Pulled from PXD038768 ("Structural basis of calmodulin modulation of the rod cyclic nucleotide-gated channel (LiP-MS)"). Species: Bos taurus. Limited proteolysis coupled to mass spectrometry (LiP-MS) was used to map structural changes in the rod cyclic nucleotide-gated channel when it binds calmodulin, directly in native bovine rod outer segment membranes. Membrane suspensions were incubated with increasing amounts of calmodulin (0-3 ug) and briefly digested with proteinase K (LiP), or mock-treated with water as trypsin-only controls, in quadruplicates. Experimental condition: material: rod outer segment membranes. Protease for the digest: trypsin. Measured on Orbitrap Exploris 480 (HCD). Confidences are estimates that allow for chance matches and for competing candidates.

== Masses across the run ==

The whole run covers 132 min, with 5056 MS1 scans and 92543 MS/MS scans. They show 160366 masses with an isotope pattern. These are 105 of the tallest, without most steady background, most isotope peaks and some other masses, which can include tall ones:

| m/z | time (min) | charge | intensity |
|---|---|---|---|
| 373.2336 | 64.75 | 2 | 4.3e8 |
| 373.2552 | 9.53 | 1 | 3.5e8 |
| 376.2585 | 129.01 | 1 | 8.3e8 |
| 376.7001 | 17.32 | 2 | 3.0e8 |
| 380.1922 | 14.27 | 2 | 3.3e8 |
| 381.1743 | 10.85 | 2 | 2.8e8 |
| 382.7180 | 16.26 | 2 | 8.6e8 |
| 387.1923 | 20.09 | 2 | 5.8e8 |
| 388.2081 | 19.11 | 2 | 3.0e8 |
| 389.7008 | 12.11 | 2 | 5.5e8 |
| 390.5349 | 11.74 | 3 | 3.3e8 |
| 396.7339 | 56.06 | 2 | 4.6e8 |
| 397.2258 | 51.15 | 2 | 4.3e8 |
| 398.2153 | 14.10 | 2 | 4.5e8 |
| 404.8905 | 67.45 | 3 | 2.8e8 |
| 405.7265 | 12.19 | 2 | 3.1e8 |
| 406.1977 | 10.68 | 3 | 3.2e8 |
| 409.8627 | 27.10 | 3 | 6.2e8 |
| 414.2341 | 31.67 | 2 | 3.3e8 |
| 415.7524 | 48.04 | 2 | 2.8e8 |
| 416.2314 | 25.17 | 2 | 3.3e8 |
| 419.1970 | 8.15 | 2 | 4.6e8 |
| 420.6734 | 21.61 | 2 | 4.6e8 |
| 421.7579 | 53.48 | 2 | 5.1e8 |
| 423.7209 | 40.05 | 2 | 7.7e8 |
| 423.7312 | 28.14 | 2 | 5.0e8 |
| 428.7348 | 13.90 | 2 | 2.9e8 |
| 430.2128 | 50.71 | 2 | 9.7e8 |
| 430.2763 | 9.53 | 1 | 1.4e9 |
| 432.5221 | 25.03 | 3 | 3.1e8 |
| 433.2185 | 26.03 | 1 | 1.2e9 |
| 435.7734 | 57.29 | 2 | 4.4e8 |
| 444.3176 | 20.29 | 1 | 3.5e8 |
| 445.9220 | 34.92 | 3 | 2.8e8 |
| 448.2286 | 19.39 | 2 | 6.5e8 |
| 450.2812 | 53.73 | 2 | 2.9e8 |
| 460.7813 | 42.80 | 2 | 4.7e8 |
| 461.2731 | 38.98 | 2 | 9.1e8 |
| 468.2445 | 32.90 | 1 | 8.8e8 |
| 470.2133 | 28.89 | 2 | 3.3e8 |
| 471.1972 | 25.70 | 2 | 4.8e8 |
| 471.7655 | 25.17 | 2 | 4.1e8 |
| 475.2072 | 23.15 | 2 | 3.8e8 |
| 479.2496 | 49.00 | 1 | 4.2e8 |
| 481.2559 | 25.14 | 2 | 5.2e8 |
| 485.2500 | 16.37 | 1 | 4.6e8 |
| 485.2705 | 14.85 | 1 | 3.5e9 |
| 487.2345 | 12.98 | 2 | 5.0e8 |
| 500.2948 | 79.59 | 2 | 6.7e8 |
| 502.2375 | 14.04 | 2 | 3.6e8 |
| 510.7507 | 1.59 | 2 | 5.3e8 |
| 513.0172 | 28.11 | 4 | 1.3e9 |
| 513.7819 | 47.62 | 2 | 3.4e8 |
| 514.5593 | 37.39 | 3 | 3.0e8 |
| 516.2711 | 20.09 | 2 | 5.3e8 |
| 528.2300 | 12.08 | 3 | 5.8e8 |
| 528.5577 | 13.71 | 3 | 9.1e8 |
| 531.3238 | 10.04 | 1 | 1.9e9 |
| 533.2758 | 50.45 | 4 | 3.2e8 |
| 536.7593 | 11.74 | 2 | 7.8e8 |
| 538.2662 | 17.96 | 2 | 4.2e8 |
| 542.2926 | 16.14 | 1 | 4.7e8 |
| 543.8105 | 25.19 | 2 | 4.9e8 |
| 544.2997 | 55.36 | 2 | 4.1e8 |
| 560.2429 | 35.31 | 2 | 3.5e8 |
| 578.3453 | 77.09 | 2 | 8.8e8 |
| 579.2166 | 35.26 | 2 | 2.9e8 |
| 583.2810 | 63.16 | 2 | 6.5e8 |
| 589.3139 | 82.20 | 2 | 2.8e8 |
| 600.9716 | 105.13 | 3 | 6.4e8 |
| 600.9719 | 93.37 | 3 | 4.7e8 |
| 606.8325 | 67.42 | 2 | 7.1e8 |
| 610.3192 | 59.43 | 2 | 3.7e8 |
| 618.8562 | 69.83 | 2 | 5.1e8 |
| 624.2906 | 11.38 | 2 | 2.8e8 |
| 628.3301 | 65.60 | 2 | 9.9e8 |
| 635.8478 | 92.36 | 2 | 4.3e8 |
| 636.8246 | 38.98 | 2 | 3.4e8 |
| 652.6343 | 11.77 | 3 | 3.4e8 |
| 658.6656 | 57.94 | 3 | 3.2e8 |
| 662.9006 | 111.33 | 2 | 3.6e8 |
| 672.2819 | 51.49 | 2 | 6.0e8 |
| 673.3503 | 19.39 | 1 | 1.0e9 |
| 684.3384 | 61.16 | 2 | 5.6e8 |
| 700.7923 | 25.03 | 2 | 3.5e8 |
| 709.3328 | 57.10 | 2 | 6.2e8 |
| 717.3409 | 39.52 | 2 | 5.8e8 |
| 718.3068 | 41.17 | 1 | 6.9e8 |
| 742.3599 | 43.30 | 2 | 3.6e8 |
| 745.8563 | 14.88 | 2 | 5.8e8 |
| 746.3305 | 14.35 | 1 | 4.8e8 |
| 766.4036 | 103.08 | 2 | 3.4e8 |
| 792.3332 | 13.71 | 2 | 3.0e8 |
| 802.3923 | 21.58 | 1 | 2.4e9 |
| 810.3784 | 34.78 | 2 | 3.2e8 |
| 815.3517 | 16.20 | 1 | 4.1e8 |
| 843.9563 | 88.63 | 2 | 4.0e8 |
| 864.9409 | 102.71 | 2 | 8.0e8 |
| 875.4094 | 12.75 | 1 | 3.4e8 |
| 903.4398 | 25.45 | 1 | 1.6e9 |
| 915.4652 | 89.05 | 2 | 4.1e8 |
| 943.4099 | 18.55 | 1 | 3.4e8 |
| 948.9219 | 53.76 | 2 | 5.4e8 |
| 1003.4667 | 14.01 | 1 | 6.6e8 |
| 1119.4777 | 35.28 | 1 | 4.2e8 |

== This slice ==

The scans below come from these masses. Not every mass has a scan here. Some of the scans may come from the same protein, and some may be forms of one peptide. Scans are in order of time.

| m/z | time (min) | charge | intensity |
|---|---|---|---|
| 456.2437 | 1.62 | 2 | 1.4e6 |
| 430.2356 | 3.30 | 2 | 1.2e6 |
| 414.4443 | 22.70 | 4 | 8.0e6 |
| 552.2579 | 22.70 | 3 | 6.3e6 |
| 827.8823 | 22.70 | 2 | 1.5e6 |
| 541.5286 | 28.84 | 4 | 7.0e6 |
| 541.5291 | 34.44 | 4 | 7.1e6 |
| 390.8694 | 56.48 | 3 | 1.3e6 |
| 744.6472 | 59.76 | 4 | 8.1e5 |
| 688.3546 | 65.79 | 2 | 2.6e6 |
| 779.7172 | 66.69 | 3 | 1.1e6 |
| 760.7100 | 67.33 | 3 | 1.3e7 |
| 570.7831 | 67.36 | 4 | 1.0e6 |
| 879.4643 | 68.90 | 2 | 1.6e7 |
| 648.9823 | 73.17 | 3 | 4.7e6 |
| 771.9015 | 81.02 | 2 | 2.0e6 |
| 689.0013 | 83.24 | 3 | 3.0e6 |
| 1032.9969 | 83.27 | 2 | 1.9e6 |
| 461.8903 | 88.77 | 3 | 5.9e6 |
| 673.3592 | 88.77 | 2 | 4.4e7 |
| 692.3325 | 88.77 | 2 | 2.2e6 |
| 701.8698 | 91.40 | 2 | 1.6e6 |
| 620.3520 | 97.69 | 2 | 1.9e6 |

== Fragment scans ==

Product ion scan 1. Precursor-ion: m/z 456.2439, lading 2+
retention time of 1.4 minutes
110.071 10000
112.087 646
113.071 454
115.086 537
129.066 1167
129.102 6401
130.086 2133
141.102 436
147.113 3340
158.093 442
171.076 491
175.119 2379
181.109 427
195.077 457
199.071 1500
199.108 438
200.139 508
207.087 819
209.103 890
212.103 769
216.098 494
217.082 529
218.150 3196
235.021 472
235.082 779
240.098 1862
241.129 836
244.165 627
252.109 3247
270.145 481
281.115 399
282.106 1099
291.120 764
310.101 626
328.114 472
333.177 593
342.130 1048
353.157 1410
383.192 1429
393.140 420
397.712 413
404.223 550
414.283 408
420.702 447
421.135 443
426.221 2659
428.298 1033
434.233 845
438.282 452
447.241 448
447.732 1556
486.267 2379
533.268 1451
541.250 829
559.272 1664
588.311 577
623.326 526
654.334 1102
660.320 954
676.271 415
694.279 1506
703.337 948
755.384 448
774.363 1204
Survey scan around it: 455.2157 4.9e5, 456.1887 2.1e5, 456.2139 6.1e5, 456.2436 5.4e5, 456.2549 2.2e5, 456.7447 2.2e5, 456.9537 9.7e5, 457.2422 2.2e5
Fragment matches: 175.12 = y1; 426.22 = y3; 541.25 = y4; 654.33 = y5; 486.27 = b4; 623.33 = b5; 158.09 = y1-NH3; 241.13 = b2-NH3; 447.24 = parent-H2O++; 447.73 = parent-NH3++; 110.07 = immonium H; 112.09 = immonium R-NH3
Putative peptide: TRLDHNR (98%)
Source protein: Malate dehydrogenase, cytoplasmic (MDH1, Q3T145)

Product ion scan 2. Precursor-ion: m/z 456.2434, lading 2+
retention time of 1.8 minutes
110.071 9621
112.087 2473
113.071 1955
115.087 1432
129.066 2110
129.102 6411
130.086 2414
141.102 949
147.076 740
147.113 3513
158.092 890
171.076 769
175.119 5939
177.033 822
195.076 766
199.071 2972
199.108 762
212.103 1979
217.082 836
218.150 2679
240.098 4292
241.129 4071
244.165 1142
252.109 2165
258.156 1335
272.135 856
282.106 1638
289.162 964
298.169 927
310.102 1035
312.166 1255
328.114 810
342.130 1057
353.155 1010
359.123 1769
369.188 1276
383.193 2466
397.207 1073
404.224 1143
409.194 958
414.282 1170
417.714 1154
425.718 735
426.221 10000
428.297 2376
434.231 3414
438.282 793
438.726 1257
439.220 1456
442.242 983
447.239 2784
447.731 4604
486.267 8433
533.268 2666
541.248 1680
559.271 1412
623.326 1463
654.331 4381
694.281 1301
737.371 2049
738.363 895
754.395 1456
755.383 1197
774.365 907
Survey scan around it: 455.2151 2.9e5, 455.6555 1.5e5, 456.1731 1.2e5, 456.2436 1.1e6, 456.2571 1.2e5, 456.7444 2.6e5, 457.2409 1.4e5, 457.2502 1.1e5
The same precursor as scan 1 and at about the same time. Shared peaks include scan 1's b4, b5, y1, y3, y4 and y5.
Fragment matches: 175.12 = y1; 289.16 = y2; 426.22 = y3; 541.25 = y4; 654.33 = y5; 258.16 = b2; 486.27 = b4; 623.33 = b5; 312.17 = b5++; 737.37 = b6; 369.19 = b6++; 158.09 = y1-NH3; 272.14 = y2-NH3; 409.19 = y3-NH3; 397.21 = y6-NH3++; 241.13 = b2-NH3; 447.24 = parent-H2O++; 447.73 = parent-NH3++; 252.11 = internal HN; 110.07 = immonium H; 112.09 = immonium R-NH3
Putative peptide: TRLDHNR (98%)
Source protein: Malate dehydrogenase, cytoplasmic (MDH1, Q3T145)

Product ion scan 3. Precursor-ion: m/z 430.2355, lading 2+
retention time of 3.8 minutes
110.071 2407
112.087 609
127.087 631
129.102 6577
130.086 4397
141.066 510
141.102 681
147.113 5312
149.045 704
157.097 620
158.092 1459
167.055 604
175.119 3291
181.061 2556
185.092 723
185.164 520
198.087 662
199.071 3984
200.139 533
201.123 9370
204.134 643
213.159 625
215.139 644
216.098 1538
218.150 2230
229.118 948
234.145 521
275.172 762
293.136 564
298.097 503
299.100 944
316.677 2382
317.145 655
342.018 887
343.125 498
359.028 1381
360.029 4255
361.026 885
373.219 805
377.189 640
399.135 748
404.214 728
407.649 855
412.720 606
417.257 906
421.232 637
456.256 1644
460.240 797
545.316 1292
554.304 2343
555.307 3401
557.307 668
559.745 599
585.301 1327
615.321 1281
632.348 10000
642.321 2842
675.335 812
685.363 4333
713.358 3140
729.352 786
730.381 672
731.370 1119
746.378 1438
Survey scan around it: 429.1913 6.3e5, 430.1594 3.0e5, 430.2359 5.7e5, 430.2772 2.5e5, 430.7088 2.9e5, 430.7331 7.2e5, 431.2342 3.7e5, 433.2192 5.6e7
Fragment matches: 147.11 = y1; 218.15 = y2; 275.17 = y3; 404.21 = y4; 746.38 = y7; 456.26 = b4; 585.30 = b5; 642.32 = b6; 713.36 = b7; 129.10 = y1-H2O; 130.09 = y1-NH3; 200.14 = y2-H2O; 201.12 = y2-NH3; 729.35 = y7-NH3; 557.31 = a5; 685.36 = a7; 421.23 = parent-H2O++; 112.09 = immonium R-NH3
Putative peptide: IARDEGAK (99%)
Source protein: ADP/ATP translocase 2 (SLC25A5, Q8SQH5)

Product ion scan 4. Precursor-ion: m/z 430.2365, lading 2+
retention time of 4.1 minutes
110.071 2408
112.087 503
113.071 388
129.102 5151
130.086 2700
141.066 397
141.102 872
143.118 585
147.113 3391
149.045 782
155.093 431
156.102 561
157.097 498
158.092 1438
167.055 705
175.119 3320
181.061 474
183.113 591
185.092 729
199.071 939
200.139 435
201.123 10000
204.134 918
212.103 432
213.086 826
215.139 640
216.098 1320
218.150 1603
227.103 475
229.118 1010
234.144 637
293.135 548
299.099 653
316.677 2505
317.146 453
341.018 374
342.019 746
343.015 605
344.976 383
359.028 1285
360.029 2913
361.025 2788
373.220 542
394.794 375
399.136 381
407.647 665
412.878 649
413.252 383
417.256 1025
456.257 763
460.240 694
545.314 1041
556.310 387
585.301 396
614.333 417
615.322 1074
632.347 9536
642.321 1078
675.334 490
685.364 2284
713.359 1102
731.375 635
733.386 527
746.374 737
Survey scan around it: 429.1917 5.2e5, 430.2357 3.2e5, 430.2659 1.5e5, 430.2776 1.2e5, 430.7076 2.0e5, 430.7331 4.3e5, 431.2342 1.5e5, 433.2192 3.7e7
The same precursor as scan 3 and at about the same time. The peaks in common include that scan's b4, b5, b6, b7, y1, y2 and y7.
Fragment matches: 147.11 = y1; 218.15 = y2; 746.37 = y7; 456.26 = b4; 585.30 = b5; 642.32 = b6; 713.36 = b7; 129.10 = y1-H2O; 130.09 = y1-NH3; 200.14 = y2-H2O; 201.12 = y2-NH3; 685.36 = a7; 112.09 = immonium R-NH3
Putative peptide: IARDEGAK (99%)
Source protein: ADP/ATP translocase 2 (SLC25A5, Q8SQH5)

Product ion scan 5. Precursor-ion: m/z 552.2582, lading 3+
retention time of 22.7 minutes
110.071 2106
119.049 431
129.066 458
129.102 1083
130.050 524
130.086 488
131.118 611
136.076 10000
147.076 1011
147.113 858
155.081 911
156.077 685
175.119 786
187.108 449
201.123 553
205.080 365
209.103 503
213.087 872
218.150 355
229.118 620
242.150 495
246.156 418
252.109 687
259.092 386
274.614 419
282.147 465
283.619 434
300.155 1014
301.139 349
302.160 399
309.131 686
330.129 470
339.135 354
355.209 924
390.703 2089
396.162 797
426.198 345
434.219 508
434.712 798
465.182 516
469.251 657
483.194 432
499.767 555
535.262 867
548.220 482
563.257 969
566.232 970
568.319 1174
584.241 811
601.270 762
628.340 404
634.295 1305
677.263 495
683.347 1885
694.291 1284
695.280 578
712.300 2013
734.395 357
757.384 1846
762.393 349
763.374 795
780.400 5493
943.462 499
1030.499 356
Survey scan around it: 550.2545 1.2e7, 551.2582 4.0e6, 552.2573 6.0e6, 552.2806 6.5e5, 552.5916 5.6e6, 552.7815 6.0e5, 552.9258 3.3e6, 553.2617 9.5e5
Fragment matches: 147.11 = y1; 218.15 = y2; 355.21 = y3; 469.25 = y4; 568.32 = y5; 683.35 = y6; 780.40 = y7; 390.70 = y7++; 943.46 = y8; 309.13 = b3; 396.16 = b4; 483.19 = b5; 584.24 = b6; 712.30 = b7; 129.10 = y1-H2O; 130.09 = y1-NH3; 201.12 = y2-NH3; 762.39 = y7-H2O; 763.37 = y7-NH3; 465.18 = b5-H2O; 566.23 = b6-H2O; 283.62 = b6-H2O++; 694.29 = b7-H2O; 695.28 = b7-NH3; 209.10 = internal HA; 213.09 = internal PD; 252.11 = internal NH; 426.20 = internal PDVN; 563.26 = internal PDVNH; 634.30 = internal PDVNHA; 110.07 = immonium H; 136.08 = immonium Y
Putative peptide: GNHSSTQYPDVNHAK (99%)
Source protein: Malate dehydrogenase, cytoplasmic (MDH1, Q3T145)

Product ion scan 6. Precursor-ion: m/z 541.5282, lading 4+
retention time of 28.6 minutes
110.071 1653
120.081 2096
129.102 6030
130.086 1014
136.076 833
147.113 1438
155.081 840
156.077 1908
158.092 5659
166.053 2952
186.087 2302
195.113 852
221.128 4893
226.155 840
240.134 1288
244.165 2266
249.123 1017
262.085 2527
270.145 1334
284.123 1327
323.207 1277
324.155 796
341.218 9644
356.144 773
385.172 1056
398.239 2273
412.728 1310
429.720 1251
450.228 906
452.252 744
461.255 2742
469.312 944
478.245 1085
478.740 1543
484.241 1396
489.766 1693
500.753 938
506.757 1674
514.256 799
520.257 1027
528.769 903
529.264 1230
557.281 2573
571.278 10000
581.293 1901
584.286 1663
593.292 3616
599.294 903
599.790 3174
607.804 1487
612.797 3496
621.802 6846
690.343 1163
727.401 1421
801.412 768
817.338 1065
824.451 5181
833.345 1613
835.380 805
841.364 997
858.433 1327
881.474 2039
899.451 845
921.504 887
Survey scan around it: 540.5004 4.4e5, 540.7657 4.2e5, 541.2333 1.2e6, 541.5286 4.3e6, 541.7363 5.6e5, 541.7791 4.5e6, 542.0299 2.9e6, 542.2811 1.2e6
Fragment matches: 147.11 = y1; 571.28 = y5; 529.26 = b10++; 129.10 = y1-H2O; 130.09 = y1-NH3; 520.26 = b10-H2O++; 110.07 = immonium H; 120.08 = immonium F
Putative peptide: AFSQSSHLAQHQRIHTGEK selected as M+1 (30%) / other (70%)

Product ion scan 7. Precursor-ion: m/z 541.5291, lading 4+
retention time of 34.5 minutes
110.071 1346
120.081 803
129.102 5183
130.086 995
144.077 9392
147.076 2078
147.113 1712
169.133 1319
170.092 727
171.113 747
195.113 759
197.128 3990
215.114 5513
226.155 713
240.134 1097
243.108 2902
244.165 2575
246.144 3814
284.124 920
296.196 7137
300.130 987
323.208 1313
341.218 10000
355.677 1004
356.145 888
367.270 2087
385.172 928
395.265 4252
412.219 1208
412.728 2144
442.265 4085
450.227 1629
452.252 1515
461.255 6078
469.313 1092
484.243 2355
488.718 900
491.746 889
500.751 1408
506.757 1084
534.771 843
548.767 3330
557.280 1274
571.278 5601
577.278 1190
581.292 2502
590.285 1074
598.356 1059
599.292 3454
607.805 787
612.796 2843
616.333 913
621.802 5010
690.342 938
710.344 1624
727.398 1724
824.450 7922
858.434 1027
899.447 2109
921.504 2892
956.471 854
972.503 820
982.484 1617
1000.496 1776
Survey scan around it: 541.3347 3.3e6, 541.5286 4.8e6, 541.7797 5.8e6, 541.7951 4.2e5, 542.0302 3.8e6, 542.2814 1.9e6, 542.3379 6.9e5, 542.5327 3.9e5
Fragment matches: 147.11 = y1; 571.28 = y5; 972.50 = y17++; 129.10 = y1-H2O; 130.09 = y1-NH3; 412.22 = y7-NH3++; 110.07 = immonium H; 120.08 = immonium F
Putative peptide: AFSQSSHLAQHQRIHTGEK selected as M+1 (40%) / KANIPIM[Oxidation]HTGENPEVPFPR (5%) / other (55%)

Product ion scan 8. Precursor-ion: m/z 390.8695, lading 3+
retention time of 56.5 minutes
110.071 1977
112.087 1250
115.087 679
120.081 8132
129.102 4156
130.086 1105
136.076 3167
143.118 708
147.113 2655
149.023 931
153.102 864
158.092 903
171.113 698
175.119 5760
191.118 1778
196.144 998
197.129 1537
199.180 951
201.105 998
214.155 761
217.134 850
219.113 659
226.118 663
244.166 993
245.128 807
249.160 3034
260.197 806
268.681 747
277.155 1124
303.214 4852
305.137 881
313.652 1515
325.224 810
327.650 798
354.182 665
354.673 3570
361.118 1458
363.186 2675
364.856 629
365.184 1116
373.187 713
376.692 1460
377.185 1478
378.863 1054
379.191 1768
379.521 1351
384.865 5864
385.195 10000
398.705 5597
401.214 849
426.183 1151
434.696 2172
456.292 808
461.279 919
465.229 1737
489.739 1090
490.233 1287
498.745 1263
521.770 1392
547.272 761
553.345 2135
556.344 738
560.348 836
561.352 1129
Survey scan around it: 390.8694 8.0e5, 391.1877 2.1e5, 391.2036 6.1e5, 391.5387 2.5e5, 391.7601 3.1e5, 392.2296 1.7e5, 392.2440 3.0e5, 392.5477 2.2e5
Fragment matches: -
Putative peptide: no peptide assigned

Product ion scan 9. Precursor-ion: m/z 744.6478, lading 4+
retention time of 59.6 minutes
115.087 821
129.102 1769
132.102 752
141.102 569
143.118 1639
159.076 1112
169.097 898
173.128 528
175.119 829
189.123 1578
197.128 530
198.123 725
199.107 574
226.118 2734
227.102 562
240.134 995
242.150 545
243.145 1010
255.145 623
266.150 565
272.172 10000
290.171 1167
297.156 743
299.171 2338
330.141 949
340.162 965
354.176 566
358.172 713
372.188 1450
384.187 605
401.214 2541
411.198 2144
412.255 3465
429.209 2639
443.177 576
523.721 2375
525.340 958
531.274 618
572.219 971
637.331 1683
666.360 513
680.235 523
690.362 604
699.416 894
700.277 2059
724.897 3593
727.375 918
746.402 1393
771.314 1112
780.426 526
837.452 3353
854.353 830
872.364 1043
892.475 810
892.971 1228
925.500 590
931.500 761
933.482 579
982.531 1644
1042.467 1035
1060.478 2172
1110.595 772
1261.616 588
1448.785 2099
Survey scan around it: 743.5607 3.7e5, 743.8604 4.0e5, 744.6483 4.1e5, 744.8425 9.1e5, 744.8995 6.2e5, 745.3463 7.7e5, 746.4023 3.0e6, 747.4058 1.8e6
Fragment matches: 699.42 = y6; 982.53 = y9; 1110.60 = y10; 1448.79 = y14; 724.90 = y14++; 837.45 = y16++; 780.43 = y22+++; 243.15 = b2; 372.19 = b3; 637.33 = b6; 933.48 = b9; 531.27 = b10++; 129.10 = y1-H2O; 892.48 = y17-H2O++; 892.97 = y17-NH3++; 226.12 = b2-NH3; 354.18 = b3-H2O; 240.13 = internal APA; 242.15 = internal AAV; 266.15 = internal PPA; 297.16 = internal PAQ; 299.17 = internal AVQ; 666.36 = internal PAQQLQ
Putative peptide: NKEPPAPAQQLQPQPAAVQGPEPARVEK (90%)
Source protein: GDT1 family protein (TMEM165, E1B731)

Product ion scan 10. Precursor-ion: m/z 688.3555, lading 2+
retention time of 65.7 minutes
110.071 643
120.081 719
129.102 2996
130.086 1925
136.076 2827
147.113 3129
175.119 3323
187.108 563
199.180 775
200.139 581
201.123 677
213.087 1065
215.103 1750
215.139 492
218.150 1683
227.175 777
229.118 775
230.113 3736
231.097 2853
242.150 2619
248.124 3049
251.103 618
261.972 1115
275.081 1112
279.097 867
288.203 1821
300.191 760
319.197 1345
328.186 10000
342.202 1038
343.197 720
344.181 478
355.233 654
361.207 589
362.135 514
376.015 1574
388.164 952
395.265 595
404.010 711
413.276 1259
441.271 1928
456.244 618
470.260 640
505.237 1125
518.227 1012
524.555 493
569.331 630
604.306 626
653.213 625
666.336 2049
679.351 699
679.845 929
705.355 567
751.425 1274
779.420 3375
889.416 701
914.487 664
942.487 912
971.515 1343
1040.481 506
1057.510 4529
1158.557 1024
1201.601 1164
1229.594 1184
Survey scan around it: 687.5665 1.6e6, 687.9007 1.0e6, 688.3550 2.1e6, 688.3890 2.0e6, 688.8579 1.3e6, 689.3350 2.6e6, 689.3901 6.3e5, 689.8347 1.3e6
Fragment matches: 147.11 = y1; 218.15 = y2; 319.20 = y3; 666.34 = b6; 779.42 = b7; 942.49 = b8; 1057.51 = b9; 1158.56 = b10; 1229.59 = b11; 129.10 = y1-H2O; 130.09 = y1-NH3; 200.14 = y2-H2O; 201.12 = y2-NH3; 1040.48 = b9-NH3; 751.43 = a7; 914.49 = a8; 1201.60 = a11; 679.35 = parent-H2O++; 679.85 = parent-NH3++; 120.08 = immonium F; 136.08 = immonium Y
Putative peptide: RAAYFGIYDTAK (99%)
Source protein: ADP/ATP translocase 2 (SLC25A5, Q8SQH5) (or a close relative)

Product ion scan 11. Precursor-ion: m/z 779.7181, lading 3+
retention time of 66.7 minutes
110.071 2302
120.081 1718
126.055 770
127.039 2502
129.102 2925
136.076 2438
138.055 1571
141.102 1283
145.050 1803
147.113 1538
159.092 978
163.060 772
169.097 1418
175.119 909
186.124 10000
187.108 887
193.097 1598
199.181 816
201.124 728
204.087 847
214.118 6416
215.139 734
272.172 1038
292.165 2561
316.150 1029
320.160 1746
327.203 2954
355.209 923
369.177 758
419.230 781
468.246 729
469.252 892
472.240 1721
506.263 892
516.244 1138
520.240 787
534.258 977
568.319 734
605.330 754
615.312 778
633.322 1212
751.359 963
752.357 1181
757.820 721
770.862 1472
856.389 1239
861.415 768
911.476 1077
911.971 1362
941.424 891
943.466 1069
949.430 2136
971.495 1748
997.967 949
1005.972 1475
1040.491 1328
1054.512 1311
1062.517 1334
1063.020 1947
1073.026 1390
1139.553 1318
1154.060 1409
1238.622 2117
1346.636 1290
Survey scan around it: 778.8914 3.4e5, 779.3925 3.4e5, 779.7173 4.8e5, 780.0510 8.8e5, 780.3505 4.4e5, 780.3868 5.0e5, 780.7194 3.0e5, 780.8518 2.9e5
Relative to scan 5, the neutral mass is about 682.38 Da heavier. The peaks in common include scan 5's y1, y3, y4, y5 and y8.
Fragment matches: 147.11 = y1; 355.21 = y3; 469.25 = y4; 568.32 = y5; 943.47 = y8; 472.24 = y8++; 1346.64 = y12; 770.86 = y13++; 856.39 = y15++; 949.43 = y16++; 1005.97 = y17++; 1062.52 = y18++; 214.12 = b2; 327.20 = b3; 129.10 = y1-H2O; 201.12 = y2-NH3; 186.12 = a2; 110.07 = immonium H; 136.08 = immonium Y; 159.09 = immonium W; 1063.02 = y18++ isotope
Putative peptide: NVIIWGNH[Carbamidomethyl]SSTQYPDVNHAK (75%) / other (25%)
Source protein: Malate dehydrogenase, cytoplasmic (MDH1, Q3T145), if the peptide is right

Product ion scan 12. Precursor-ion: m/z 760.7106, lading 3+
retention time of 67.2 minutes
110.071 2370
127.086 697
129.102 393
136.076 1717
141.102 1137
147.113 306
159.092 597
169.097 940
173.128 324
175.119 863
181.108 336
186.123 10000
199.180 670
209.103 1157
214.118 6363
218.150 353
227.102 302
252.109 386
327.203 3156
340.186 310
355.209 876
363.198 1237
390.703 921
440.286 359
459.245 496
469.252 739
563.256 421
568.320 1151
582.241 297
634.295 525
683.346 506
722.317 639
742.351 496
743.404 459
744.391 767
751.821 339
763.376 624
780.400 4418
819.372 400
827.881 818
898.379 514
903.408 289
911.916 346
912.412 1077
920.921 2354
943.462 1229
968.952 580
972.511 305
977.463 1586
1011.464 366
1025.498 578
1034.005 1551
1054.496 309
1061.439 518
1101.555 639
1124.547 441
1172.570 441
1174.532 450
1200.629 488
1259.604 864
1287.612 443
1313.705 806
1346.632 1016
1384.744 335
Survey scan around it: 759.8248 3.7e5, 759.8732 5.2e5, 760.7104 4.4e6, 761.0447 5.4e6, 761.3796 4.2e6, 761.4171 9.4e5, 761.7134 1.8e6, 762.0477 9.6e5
Against scan 5, this peptide measures about 625.36 Da heavier. Shared peaks include that scan's y2, y3, y4, y5, y6, y7, y7++ and y8.
Fragment matches: 147.11 = y1; 218.15 = y2; 355.21 = y3; 469.25 = y4; 568.32 = y5; 683.35 = y6; 780.40 = y7; 390.70 = y7++; 943.46 = y8; 1172.57 = y10; 1259.60 = y11; 1346.63 = y12; 742.35 = y13++; 827.88 = y15++; 920.92 = y16++; 977.46 = y17++; 1034.01 = y18++; 214.12 = b2; 327.20 = b3; 440.29 = b4; 129.10 = y1-H2O; 763.38 = y7-NH3; 1054.50 = y9-NH3; 819.37 = y15-NH3++; 911.92 = y16-H2O++; 912.41 = y16-NH3++; 968.95 = y17-NH3++; 1025.50 = y18-NH3++; 186.12 = a2; 181.11 = internal HA-CO; 209.10 = internal HA; 252.11 = internal NH; 563.26 = internal PDVNH; 634.30 = internal PDVNHA; 110.07 = immonium H; 136.08 = immonium Y; 159.09 = immonium W
Putative peptide: NVIIWGNHSSTQYPDVNHAK (99%)
Source protein: Malate dehydrogenase, cytoplasmic (MDH1, Q3T145)

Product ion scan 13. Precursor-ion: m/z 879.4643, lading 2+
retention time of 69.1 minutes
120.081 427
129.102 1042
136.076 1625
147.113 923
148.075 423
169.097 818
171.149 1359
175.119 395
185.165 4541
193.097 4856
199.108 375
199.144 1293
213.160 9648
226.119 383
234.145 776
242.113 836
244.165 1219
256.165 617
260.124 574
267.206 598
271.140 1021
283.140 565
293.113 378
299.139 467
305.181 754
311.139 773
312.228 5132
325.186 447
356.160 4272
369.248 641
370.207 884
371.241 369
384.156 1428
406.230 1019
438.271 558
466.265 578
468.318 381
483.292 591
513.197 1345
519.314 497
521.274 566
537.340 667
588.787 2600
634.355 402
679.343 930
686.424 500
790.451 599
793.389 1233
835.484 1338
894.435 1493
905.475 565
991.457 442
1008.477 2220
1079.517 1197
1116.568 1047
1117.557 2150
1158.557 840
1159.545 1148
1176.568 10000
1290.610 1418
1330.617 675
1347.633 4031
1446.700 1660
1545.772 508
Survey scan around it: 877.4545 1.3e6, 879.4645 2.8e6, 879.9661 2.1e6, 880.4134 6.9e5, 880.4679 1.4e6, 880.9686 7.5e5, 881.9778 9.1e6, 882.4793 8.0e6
Fragment matches: 147.11 = y1; 234.15 = y2; 305.18 = y3; 406.23 = y4; 519.31 = y5; 679.34 = y6; 793.39 = y7; 894.44 = y8; 1008.48 = y9; 1079.52 = y10; 1176.57 = y11; 588.79 = y11++; 1290.61 = y12; 1347.63 = y13; 1446.70 = y14; 1545.77 = y15; 213.16 = b2; 312.23 = b3; 468.32 = b5; 129.10 = y1-H2O; 991.46 = y9-NH3; 1158.56 = y11-H2O; 1159.55 = y11-NH3; 1330.62 = y13-NH3; 185.17 = a2; 169.10 = internal PA; 171.15 = internal VV-CO; 199.14 = internal VV; 242.11 = internal TAS-H2O; 256.17 = internal VVG; 260.12 = internal TAS; 271.14 = internal VGN; 283.14 = internal NPA; 369.25 = internal IVVG; 370.21 = internal VVGN
Putative peptide: VIVVGNPANTNC[Carbamidomethyl]LTASK (99%)
Source protein: Malate dehydrogenase, cytoplasmic (MDH1, Q3T145)

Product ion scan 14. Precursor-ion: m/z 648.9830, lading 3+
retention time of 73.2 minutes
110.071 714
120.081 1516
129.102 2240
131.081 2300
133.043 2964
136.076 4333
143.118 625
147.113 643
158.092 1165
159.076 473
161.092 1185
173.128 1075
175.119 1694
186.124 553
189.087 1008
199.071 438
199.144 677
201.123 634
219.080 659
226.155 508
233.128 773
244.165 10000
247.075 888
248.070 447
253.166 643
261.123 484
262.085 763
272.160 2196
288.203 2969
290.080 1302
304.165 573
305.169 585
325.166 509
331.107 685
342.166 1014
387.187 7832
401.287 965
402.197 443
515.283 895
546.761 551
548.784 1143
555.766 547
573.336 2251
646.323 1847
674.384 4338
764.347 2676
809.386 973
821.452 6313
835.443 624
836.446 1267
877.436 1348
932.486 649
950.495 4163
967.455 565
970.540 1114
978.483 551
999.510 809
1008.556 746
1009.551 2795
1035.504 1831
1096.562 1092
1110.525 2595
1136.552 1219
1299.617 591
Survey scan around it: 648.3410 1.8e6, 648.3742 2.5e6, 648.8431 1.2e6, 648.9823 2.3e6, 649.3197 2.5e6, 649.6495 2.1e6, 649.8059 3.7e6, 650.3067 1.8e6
Fragment matches: 147.11 = y1; 325.17 = y4++; 764.35 = y5; 877.44 = y6; 978.48 = y7; 1035.50 = y8; 1136.55 = y9; 1299.62 = y10; 186.12 = b2; 402.20 = b4; 515.28 = b5; 646.32 = b6; 809.39 = b7; 967.46 = b9; 129.10 = y1-H2O; 133.04 = immonium C(cam); 136.08 = immonium Y
Putative peptide: KGTDIMYTGTLDC[Carbamidomethyl]WRK (99%)
Source protein: ADP/ATP translocase 2 (SLC25A5, Q8SQH5)

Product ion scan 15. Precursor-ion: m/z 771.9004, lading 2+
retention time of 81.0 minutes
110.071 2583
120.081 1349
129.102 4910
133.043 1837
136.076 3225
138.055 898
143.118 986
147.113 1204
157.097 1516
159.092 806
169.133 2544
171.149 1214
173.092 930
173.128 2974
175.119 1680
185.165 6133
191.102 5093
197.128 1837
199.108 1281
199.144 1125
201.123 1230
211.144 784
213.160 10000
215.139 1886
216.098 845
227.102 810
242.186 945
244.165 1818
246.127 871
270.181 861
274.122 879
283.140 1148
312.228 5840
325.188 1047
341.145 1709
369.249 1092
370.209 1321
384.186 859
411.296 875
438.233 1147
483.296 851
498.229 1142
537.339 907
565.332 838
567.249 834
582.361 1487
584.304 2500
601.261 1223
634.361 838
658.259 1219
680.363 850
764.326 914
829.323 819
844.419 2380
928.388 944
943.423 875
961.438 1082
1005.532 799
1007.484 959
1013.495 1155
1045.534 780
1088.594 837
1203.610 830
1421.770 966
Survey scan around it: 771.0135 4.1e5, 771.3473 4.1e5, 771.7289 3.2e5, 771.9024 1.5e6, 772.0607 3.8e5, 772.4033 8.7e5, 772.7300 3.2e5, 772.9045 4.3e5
Relative to scan 13, the neutral mass is about 215.13 Da lighter. Shared peaks include that scan's b2 and b3. Shifted by that mass: scan 13's y4 to 191.10 (y2 here), y11 to 961.44 (y9 here).
Fragment matches: 191.10 = y2; 961.44 = y9; 213.16 = b2; 312.23 = b3; 411.30 = b4; 582.36 = b6; 173.09 = y2-H2O; 943.42 = y9-H2O; 565.33 = b6-NH3; 185.17 = a2; 283.14 = internal NPA; 369.25 = internal IVVG; 370.21 = internal VVGN; 384.19 = internal PANT; 498.23 = internal PANTN; 658.26 = internal PANTNC[Carbamidomethyl]; 133.04 = immonium C(cam)
Putative peptide: VIVVGNPANTNC[Carbamidomethyl]LTA (85%) / other (15%)
Source protein: Malate dehydrogenase, cytoplasmic (MDH1, Q3T145)

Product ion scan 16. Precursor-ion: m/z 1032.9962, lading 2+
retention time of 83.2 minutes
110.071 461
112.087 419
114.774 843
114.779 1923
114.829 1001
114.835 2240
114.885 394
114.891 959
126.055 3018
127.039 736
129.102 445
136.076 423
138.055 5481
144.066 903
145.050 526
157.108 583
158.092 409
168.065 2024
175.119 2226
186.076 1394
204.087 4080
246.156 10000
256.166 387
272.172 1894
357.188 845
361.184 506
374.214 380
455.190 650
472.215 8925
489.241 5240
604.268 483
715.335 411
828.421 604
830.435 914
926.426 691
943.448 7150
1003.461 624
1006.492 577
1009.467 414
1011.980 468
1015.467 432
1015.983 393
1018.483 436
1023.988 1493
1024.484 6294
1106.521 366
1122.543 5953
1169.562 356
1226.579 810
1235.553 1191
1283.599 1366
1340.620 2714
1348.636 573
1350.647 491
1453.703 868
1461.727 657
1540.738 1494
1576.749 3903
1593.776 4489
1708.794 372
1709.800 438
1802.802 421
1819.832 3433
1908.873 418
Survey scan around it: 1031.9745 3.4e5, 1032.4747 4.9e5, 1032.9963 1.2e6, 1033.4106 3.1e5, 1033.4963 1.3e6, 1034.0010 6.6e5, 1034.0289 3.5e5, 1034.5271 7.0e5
Fragment matches: 175.12 = y1; 246.16 = y2; 361.18 = y3; 489.24 = y4; 604.27 = y5; 830.44 = y7; 1122.54 = y9; 1350.65 = y11; 1593.78 = y14; 1708.79 = y15; 1908.87 = y17; 357.19 = b3; 472.22 = b4; 715.34 = b7; 828.42 = b8; 943.45 = b9; 1106.52 = b10; 1235.55 = b11; 1348.64 = b12; 1461.73 = b13; 1576.75 = b14; 1819.83 = b16; 157.11 = y1-H2O; 158.09 = y1-NH3; 455.19 = b4-NH3; 926.43 = b9-NH3; 1802.80 = b16-NH3; 1023.99 = parent-H2O++; 1024.48 = parent-NH3++; 112.09 = immonium R-NH3; 136.08 = immonium Y; 1709.80 = y15 isotope
Putative peptide: RAEDGSVIDYELIDQDAR (99%)
Source protein: Annexin A2 (ANXA2, P04272)

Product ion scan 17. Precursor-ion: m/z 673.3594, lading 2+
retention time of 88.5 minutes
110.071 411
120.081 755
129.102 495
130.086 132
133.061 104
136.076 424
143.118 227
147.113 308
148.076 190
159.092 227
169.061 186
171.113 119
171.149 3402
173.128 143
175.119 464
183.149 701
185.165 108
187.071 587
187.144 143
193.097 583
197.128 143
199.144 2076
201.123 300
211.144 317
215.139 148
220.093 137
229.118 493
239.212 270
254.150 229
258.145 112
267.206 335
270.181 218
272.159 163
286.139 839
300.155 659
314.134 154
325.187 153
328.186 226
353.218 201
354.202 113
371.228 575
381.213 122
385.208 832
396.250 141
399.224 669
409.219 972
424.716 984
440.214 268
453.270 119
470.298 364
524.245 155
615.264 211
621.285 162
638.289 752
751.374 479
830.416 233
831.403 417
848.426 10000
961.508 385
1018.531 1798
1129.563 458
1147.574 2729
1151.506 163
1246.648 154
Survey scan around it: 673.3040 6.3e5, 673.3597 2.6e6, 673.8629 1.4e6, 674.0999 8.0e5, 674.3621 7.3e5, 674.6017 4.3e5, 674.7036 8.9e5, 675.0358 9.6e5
Fragment matches: 175.12 = y1; 409.22 = y3; 524.25 = y4; 638.29 = y5; 751.37 = y6; 848.43 = y7; 424.72 = y7++; 961.51 = y8; 1018.53 = y9; 1147.57 = y10; 1246.65 = y11; 199.14 = b2; 328.19 = b3; 385.21 = b4; 830.42 = y7-H2O; 831.40 = y7-NH3; 1129.56 = y10-H2O; 171.15 = a2; 143.12 = internal GL-CO; 169.06 = internal EG-H2O; 171.11 = internal GL; 183.15 = internal LP-CO; 187.07 = internal EG; 201.12 = internal VE-CO; 211.14 = internal LP; 229.12 = internal VE; 286.14 = internal VEG; 300.16 = internal EGL; 325.19 = internal PIN; 399.22 = internal VEGL; 440.21 = internal PIND; 120.08 = immonium F
Putative peptide: VVEGLPINDFSR (99%)
Source protein: Malate dehydrogenase, cytoplasmic (MDH1, Q3T145)

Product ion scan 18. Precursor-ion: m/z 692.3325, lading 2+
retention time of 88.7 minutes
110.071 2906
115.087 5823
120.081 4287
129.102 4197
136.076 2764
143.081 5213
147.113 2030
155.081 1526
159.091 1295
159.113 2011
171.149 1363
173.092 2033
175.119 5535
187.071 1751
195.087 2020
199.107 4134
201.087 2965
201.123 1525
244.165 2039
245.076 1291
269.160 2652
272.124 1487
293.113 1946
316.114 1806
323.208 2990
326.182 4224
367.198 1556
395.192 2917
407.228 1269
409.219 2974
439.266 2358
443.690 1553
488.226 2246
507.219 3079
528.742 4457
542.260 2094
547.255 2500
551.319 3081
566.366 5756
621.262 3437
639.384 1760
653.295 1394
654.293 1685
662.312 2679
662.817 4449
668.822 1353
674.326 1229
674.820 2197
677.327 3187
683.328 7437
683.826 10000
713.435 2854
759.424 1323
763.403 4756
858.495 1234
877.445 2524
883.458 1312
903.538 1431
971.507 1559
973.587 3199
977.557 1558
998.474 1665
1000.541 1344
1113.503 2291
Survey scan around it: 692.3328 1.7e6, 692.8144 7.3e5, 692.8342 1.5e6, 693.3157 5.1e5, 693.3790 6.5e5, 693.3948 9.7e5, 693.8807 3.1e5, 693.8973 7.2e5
Fragment matches: -
Putative peptide: none found

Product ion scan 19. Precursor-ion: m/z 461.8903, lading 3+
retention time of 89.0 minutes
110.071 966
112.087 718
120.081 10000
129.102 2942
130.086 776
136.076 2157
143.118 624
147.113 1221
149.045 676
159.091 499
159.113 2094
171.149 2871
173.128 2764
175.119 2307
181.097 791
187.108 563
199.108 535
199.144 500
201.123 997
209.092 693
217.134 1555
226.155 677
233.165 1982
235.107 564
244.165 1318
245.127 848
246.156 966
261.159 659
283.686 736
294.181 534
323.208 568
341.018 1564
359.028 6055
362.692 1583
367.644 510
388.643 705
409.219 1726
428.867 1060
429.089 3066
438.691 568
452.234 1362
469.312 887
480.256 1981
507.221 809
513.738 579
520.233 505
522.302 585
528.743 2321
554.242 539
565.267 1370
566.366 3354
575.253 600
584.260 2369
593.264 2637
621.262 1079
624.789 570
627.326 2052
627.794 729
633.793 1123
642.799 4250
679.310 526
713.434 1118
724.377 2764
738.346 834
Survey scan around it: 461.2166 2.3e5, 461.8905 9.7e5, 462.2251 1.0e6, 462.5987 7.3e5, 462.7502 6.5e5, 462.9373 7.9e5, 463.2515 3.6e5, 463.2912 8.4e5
Fragment matches: 175.12 = y1; 409.22 = y3; 528.74 = y9++; 593.26 = y10++; 642.80 = y11++; 428.87 = y11+++; 199.14 = b2; 245.13 = y2-NH3; 520.23 = y9-NH3++; 584.26 = y10-H2O++; 633.79 = y11-H2O++; 171.15 = a2; 112.09 = immonium R-NH3; 120.08 = immonium F
Putative peptide: VVEGLPINDFSR with a calcium ion in place of two protons (+37.947 Da); the site is not settled (30%) / other (70%)
Source protein: Malate dehydrogenase, cytoplasmic (MDH1, Q3T145), if the peptide is right

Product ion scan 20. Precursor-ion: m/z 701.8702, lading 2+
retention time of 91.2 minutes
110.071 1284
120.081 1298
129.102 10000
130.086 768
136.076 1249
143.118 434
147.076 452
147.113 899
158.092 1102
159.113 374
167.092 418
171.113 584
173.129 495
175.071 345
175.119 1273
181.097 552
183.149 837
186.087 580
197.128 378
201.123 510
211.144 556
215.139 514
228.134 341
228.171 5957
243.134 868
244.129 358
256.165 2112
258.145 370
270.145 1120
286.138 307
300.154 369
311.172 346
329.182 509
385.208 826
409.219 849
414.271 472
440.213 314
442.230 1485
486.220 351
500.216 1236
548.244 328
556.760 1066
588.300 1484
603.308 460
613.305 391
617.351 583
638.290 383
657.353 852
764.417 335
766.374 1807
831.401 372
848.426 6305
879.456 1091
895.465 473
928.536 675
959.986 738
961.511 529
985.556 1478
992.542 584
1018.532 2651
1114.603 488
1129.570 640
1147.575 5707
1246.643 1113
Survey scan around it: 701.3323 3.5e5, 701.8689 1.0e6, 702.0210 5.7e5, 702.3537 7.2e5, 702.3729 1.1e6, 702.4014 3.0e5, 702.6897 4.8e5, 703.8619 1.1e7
Compared with scan 17, this peptide measures about 57.02 Da heavier. The peaks in common include that scan's y1, y3, y5, y7, y8, y9, y10 and y11. Moved by the same mass: that scan's b2 to 256.17, b3 to 385.21, b4 to 442.23.
Fragment matches: 175.12 = y1; 409.22 = y3; 638.29 = y5; 848.43 = y7; 961.51 = y8; 1018.53 = y9; 1147.58 = y10; 1246.64 = y11; 256.17 = b2; 385.21 = b3; 442.23 = b4; 158.09 = y1-NH3; 831.40 = y7-NH3; 1129.57 = y10-H2O; 129.10 = a1; 228.17 = a2; 143.12 = internal GL-CO; 171.11 = internal GL; 183.15 = internal LP-CO; 211.14 = internal LP; 228.13 = internal IN; 286.14 = internal VEG; 300.15 = internal EGL; 440.21 = internal PIND; 120.08 = immonium F
Putative peptide: [Carbamidomethyl]-VVEGLPINDFSR (80%) / other (20%)
Source protein: Malate dehydrogenase, cytoplasmic (MDH1, Q3T145), if the peptide is right

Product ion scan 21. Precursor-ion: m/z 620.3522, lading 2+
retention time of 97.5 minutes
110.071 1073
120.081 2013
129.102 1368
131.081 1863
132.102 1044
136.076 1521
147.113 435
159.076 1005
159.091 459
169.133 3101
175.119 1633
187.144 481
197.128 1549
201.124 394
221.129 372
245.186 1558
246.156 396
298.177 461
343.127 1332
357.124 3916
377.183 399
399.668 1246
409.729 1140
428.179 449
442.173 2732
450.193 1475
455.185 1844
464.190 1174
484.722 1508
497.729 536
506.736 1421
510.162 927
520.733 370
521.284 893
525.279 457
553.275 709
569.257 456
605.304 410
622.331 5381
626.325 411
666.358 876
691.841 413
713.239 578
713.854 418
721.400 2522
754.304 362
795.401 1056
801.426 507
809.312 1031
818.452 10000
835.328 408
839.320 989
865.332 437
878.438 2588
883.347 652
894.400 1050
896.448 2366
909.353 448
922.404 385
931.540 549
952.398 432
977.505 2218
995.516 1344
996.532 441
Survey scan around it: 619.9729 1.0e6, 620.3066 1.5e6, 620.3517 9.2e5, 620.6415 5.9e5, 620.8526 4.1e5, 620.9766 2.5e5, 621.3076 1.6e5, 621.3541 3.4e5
Fragment matches: 132.10 = y1; 245.19 = y2; 159.08 = b2; 553.28 = b6; 666.36 = b7; 795.40 = b8; 896.45 = b9; 995.52 = b10; 878.44 = b9-H2O; 977.51 = b10-H2O; 131.08 = a2; 525.28 = a6; 110.07 = immonium H
Putative peptide: SALSGHLETVIL (99%)
Source protein: Annexin A2 (ANXA2, P04272)

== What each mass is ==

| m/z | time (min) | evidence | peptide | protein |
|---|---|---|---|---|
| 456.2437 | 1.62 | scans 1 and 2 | TRLDHNR | MDH1 |
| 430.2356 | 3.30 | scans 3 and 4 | IARDEGAK | SLC25A5 |
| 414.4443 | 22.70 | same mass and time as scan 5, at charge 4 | GNHSSTQYPDVNHAK | MDH1 |
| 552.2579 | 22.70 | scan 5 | GNHSSTQYPDVNHAK | MDH1 |
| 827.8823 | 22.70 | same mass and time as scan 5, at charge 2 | GNHSSTQYPDVNHAK | MDH1 |
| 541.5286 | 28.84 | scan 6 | AFSQSSHLAQHQRIHTGEK selected as M+1 (only a guess) | - |
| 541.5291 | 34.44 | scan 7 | AFSQSSHLAQHQRIHTGEK selected as M+1 (only a guess) | - |
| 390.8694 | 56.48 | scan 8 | unknown | - |
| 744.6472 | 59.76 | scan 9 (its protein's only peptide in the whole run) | NKEPPAPAQQLQPQPAAVQGPEPARVEK | TMEM165 (rests on one peptide) |
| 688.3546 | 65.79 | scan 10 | RAAYFGIYDTAK | SLC25A5 (or a close relative) |
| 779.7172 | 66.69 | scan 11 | NVIIWGNH[Carbamidomethyl]SSTQYPDVNHAK (uncertain) | MDH1, if the peptide is right |
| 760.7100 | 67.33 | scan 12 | NVIIWGNHSSTQYPDVNHAK | MDH1 |
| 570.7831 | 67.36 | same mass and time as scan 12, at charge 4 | NVIIWGNHSSTQYPDVNHAK | MDH1 |
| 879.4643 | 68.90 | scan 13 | VIVVGNPANTNC[Carbamidomethyl]LTASK | MDH1 |
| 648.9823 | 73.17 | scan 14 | KGTDIMYTGTLDC[Carbamidomethyl]WRK | SLC25A5 |
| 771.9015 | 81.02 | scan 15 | VIVVGNPANTNC[Carbamidomethyl]LTA | MDH1 |
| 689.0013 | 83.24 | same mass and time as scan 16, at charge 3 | RAEDGSVIDYELIDQDAR | ANXA2 |
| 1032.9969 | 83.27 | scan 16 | RAEDGSVIDYELIDQDAR | ANXA2 |
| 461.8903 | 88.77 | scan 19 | VVEGLPINDFSR and a calcium ion in place of two protons (+37.947 Da), position not fixed by the fragments (only a guess) | MDH1, if the peptide is right |
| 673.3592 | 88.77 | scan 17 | VVEGLPINDFSR | MDH1 |
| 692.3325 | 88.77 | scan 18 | unknown | - |
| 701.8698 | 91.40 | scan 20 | [Carbamidomethyl]-VVEGLPINDFSR (uncertain) | MDH1, if the peptide is right |
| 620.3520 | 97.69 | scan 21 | SALSGHLETVIL | ANXA2 |

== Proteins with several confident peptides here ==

- Scans 1, 2, 5, 12, 13, 15 and 17: 6 peptides of Malate dehydrogenase, cytoplasmic (MDH1, Q3T145). These scans cover residues 126-142, 156-162, 180-199 and 299-310 of its 334 residues. Scans 11, 19 and 20 may belong here too.
- Scans 3, 4, 10 and 14: 3 peptides of ADP/ATP translocase 2 (SLC25A5, Q8SQH5). These scans cover residues 188-199 and 245-268 of its 298 residues. 1 of the peptides could also come from a close relative.
- Scans 16 and 21: 2 peptides of Annexin A2 (ANXA2, P04272). These scans cover residues 89-100 and 179-196 of its 339 residues.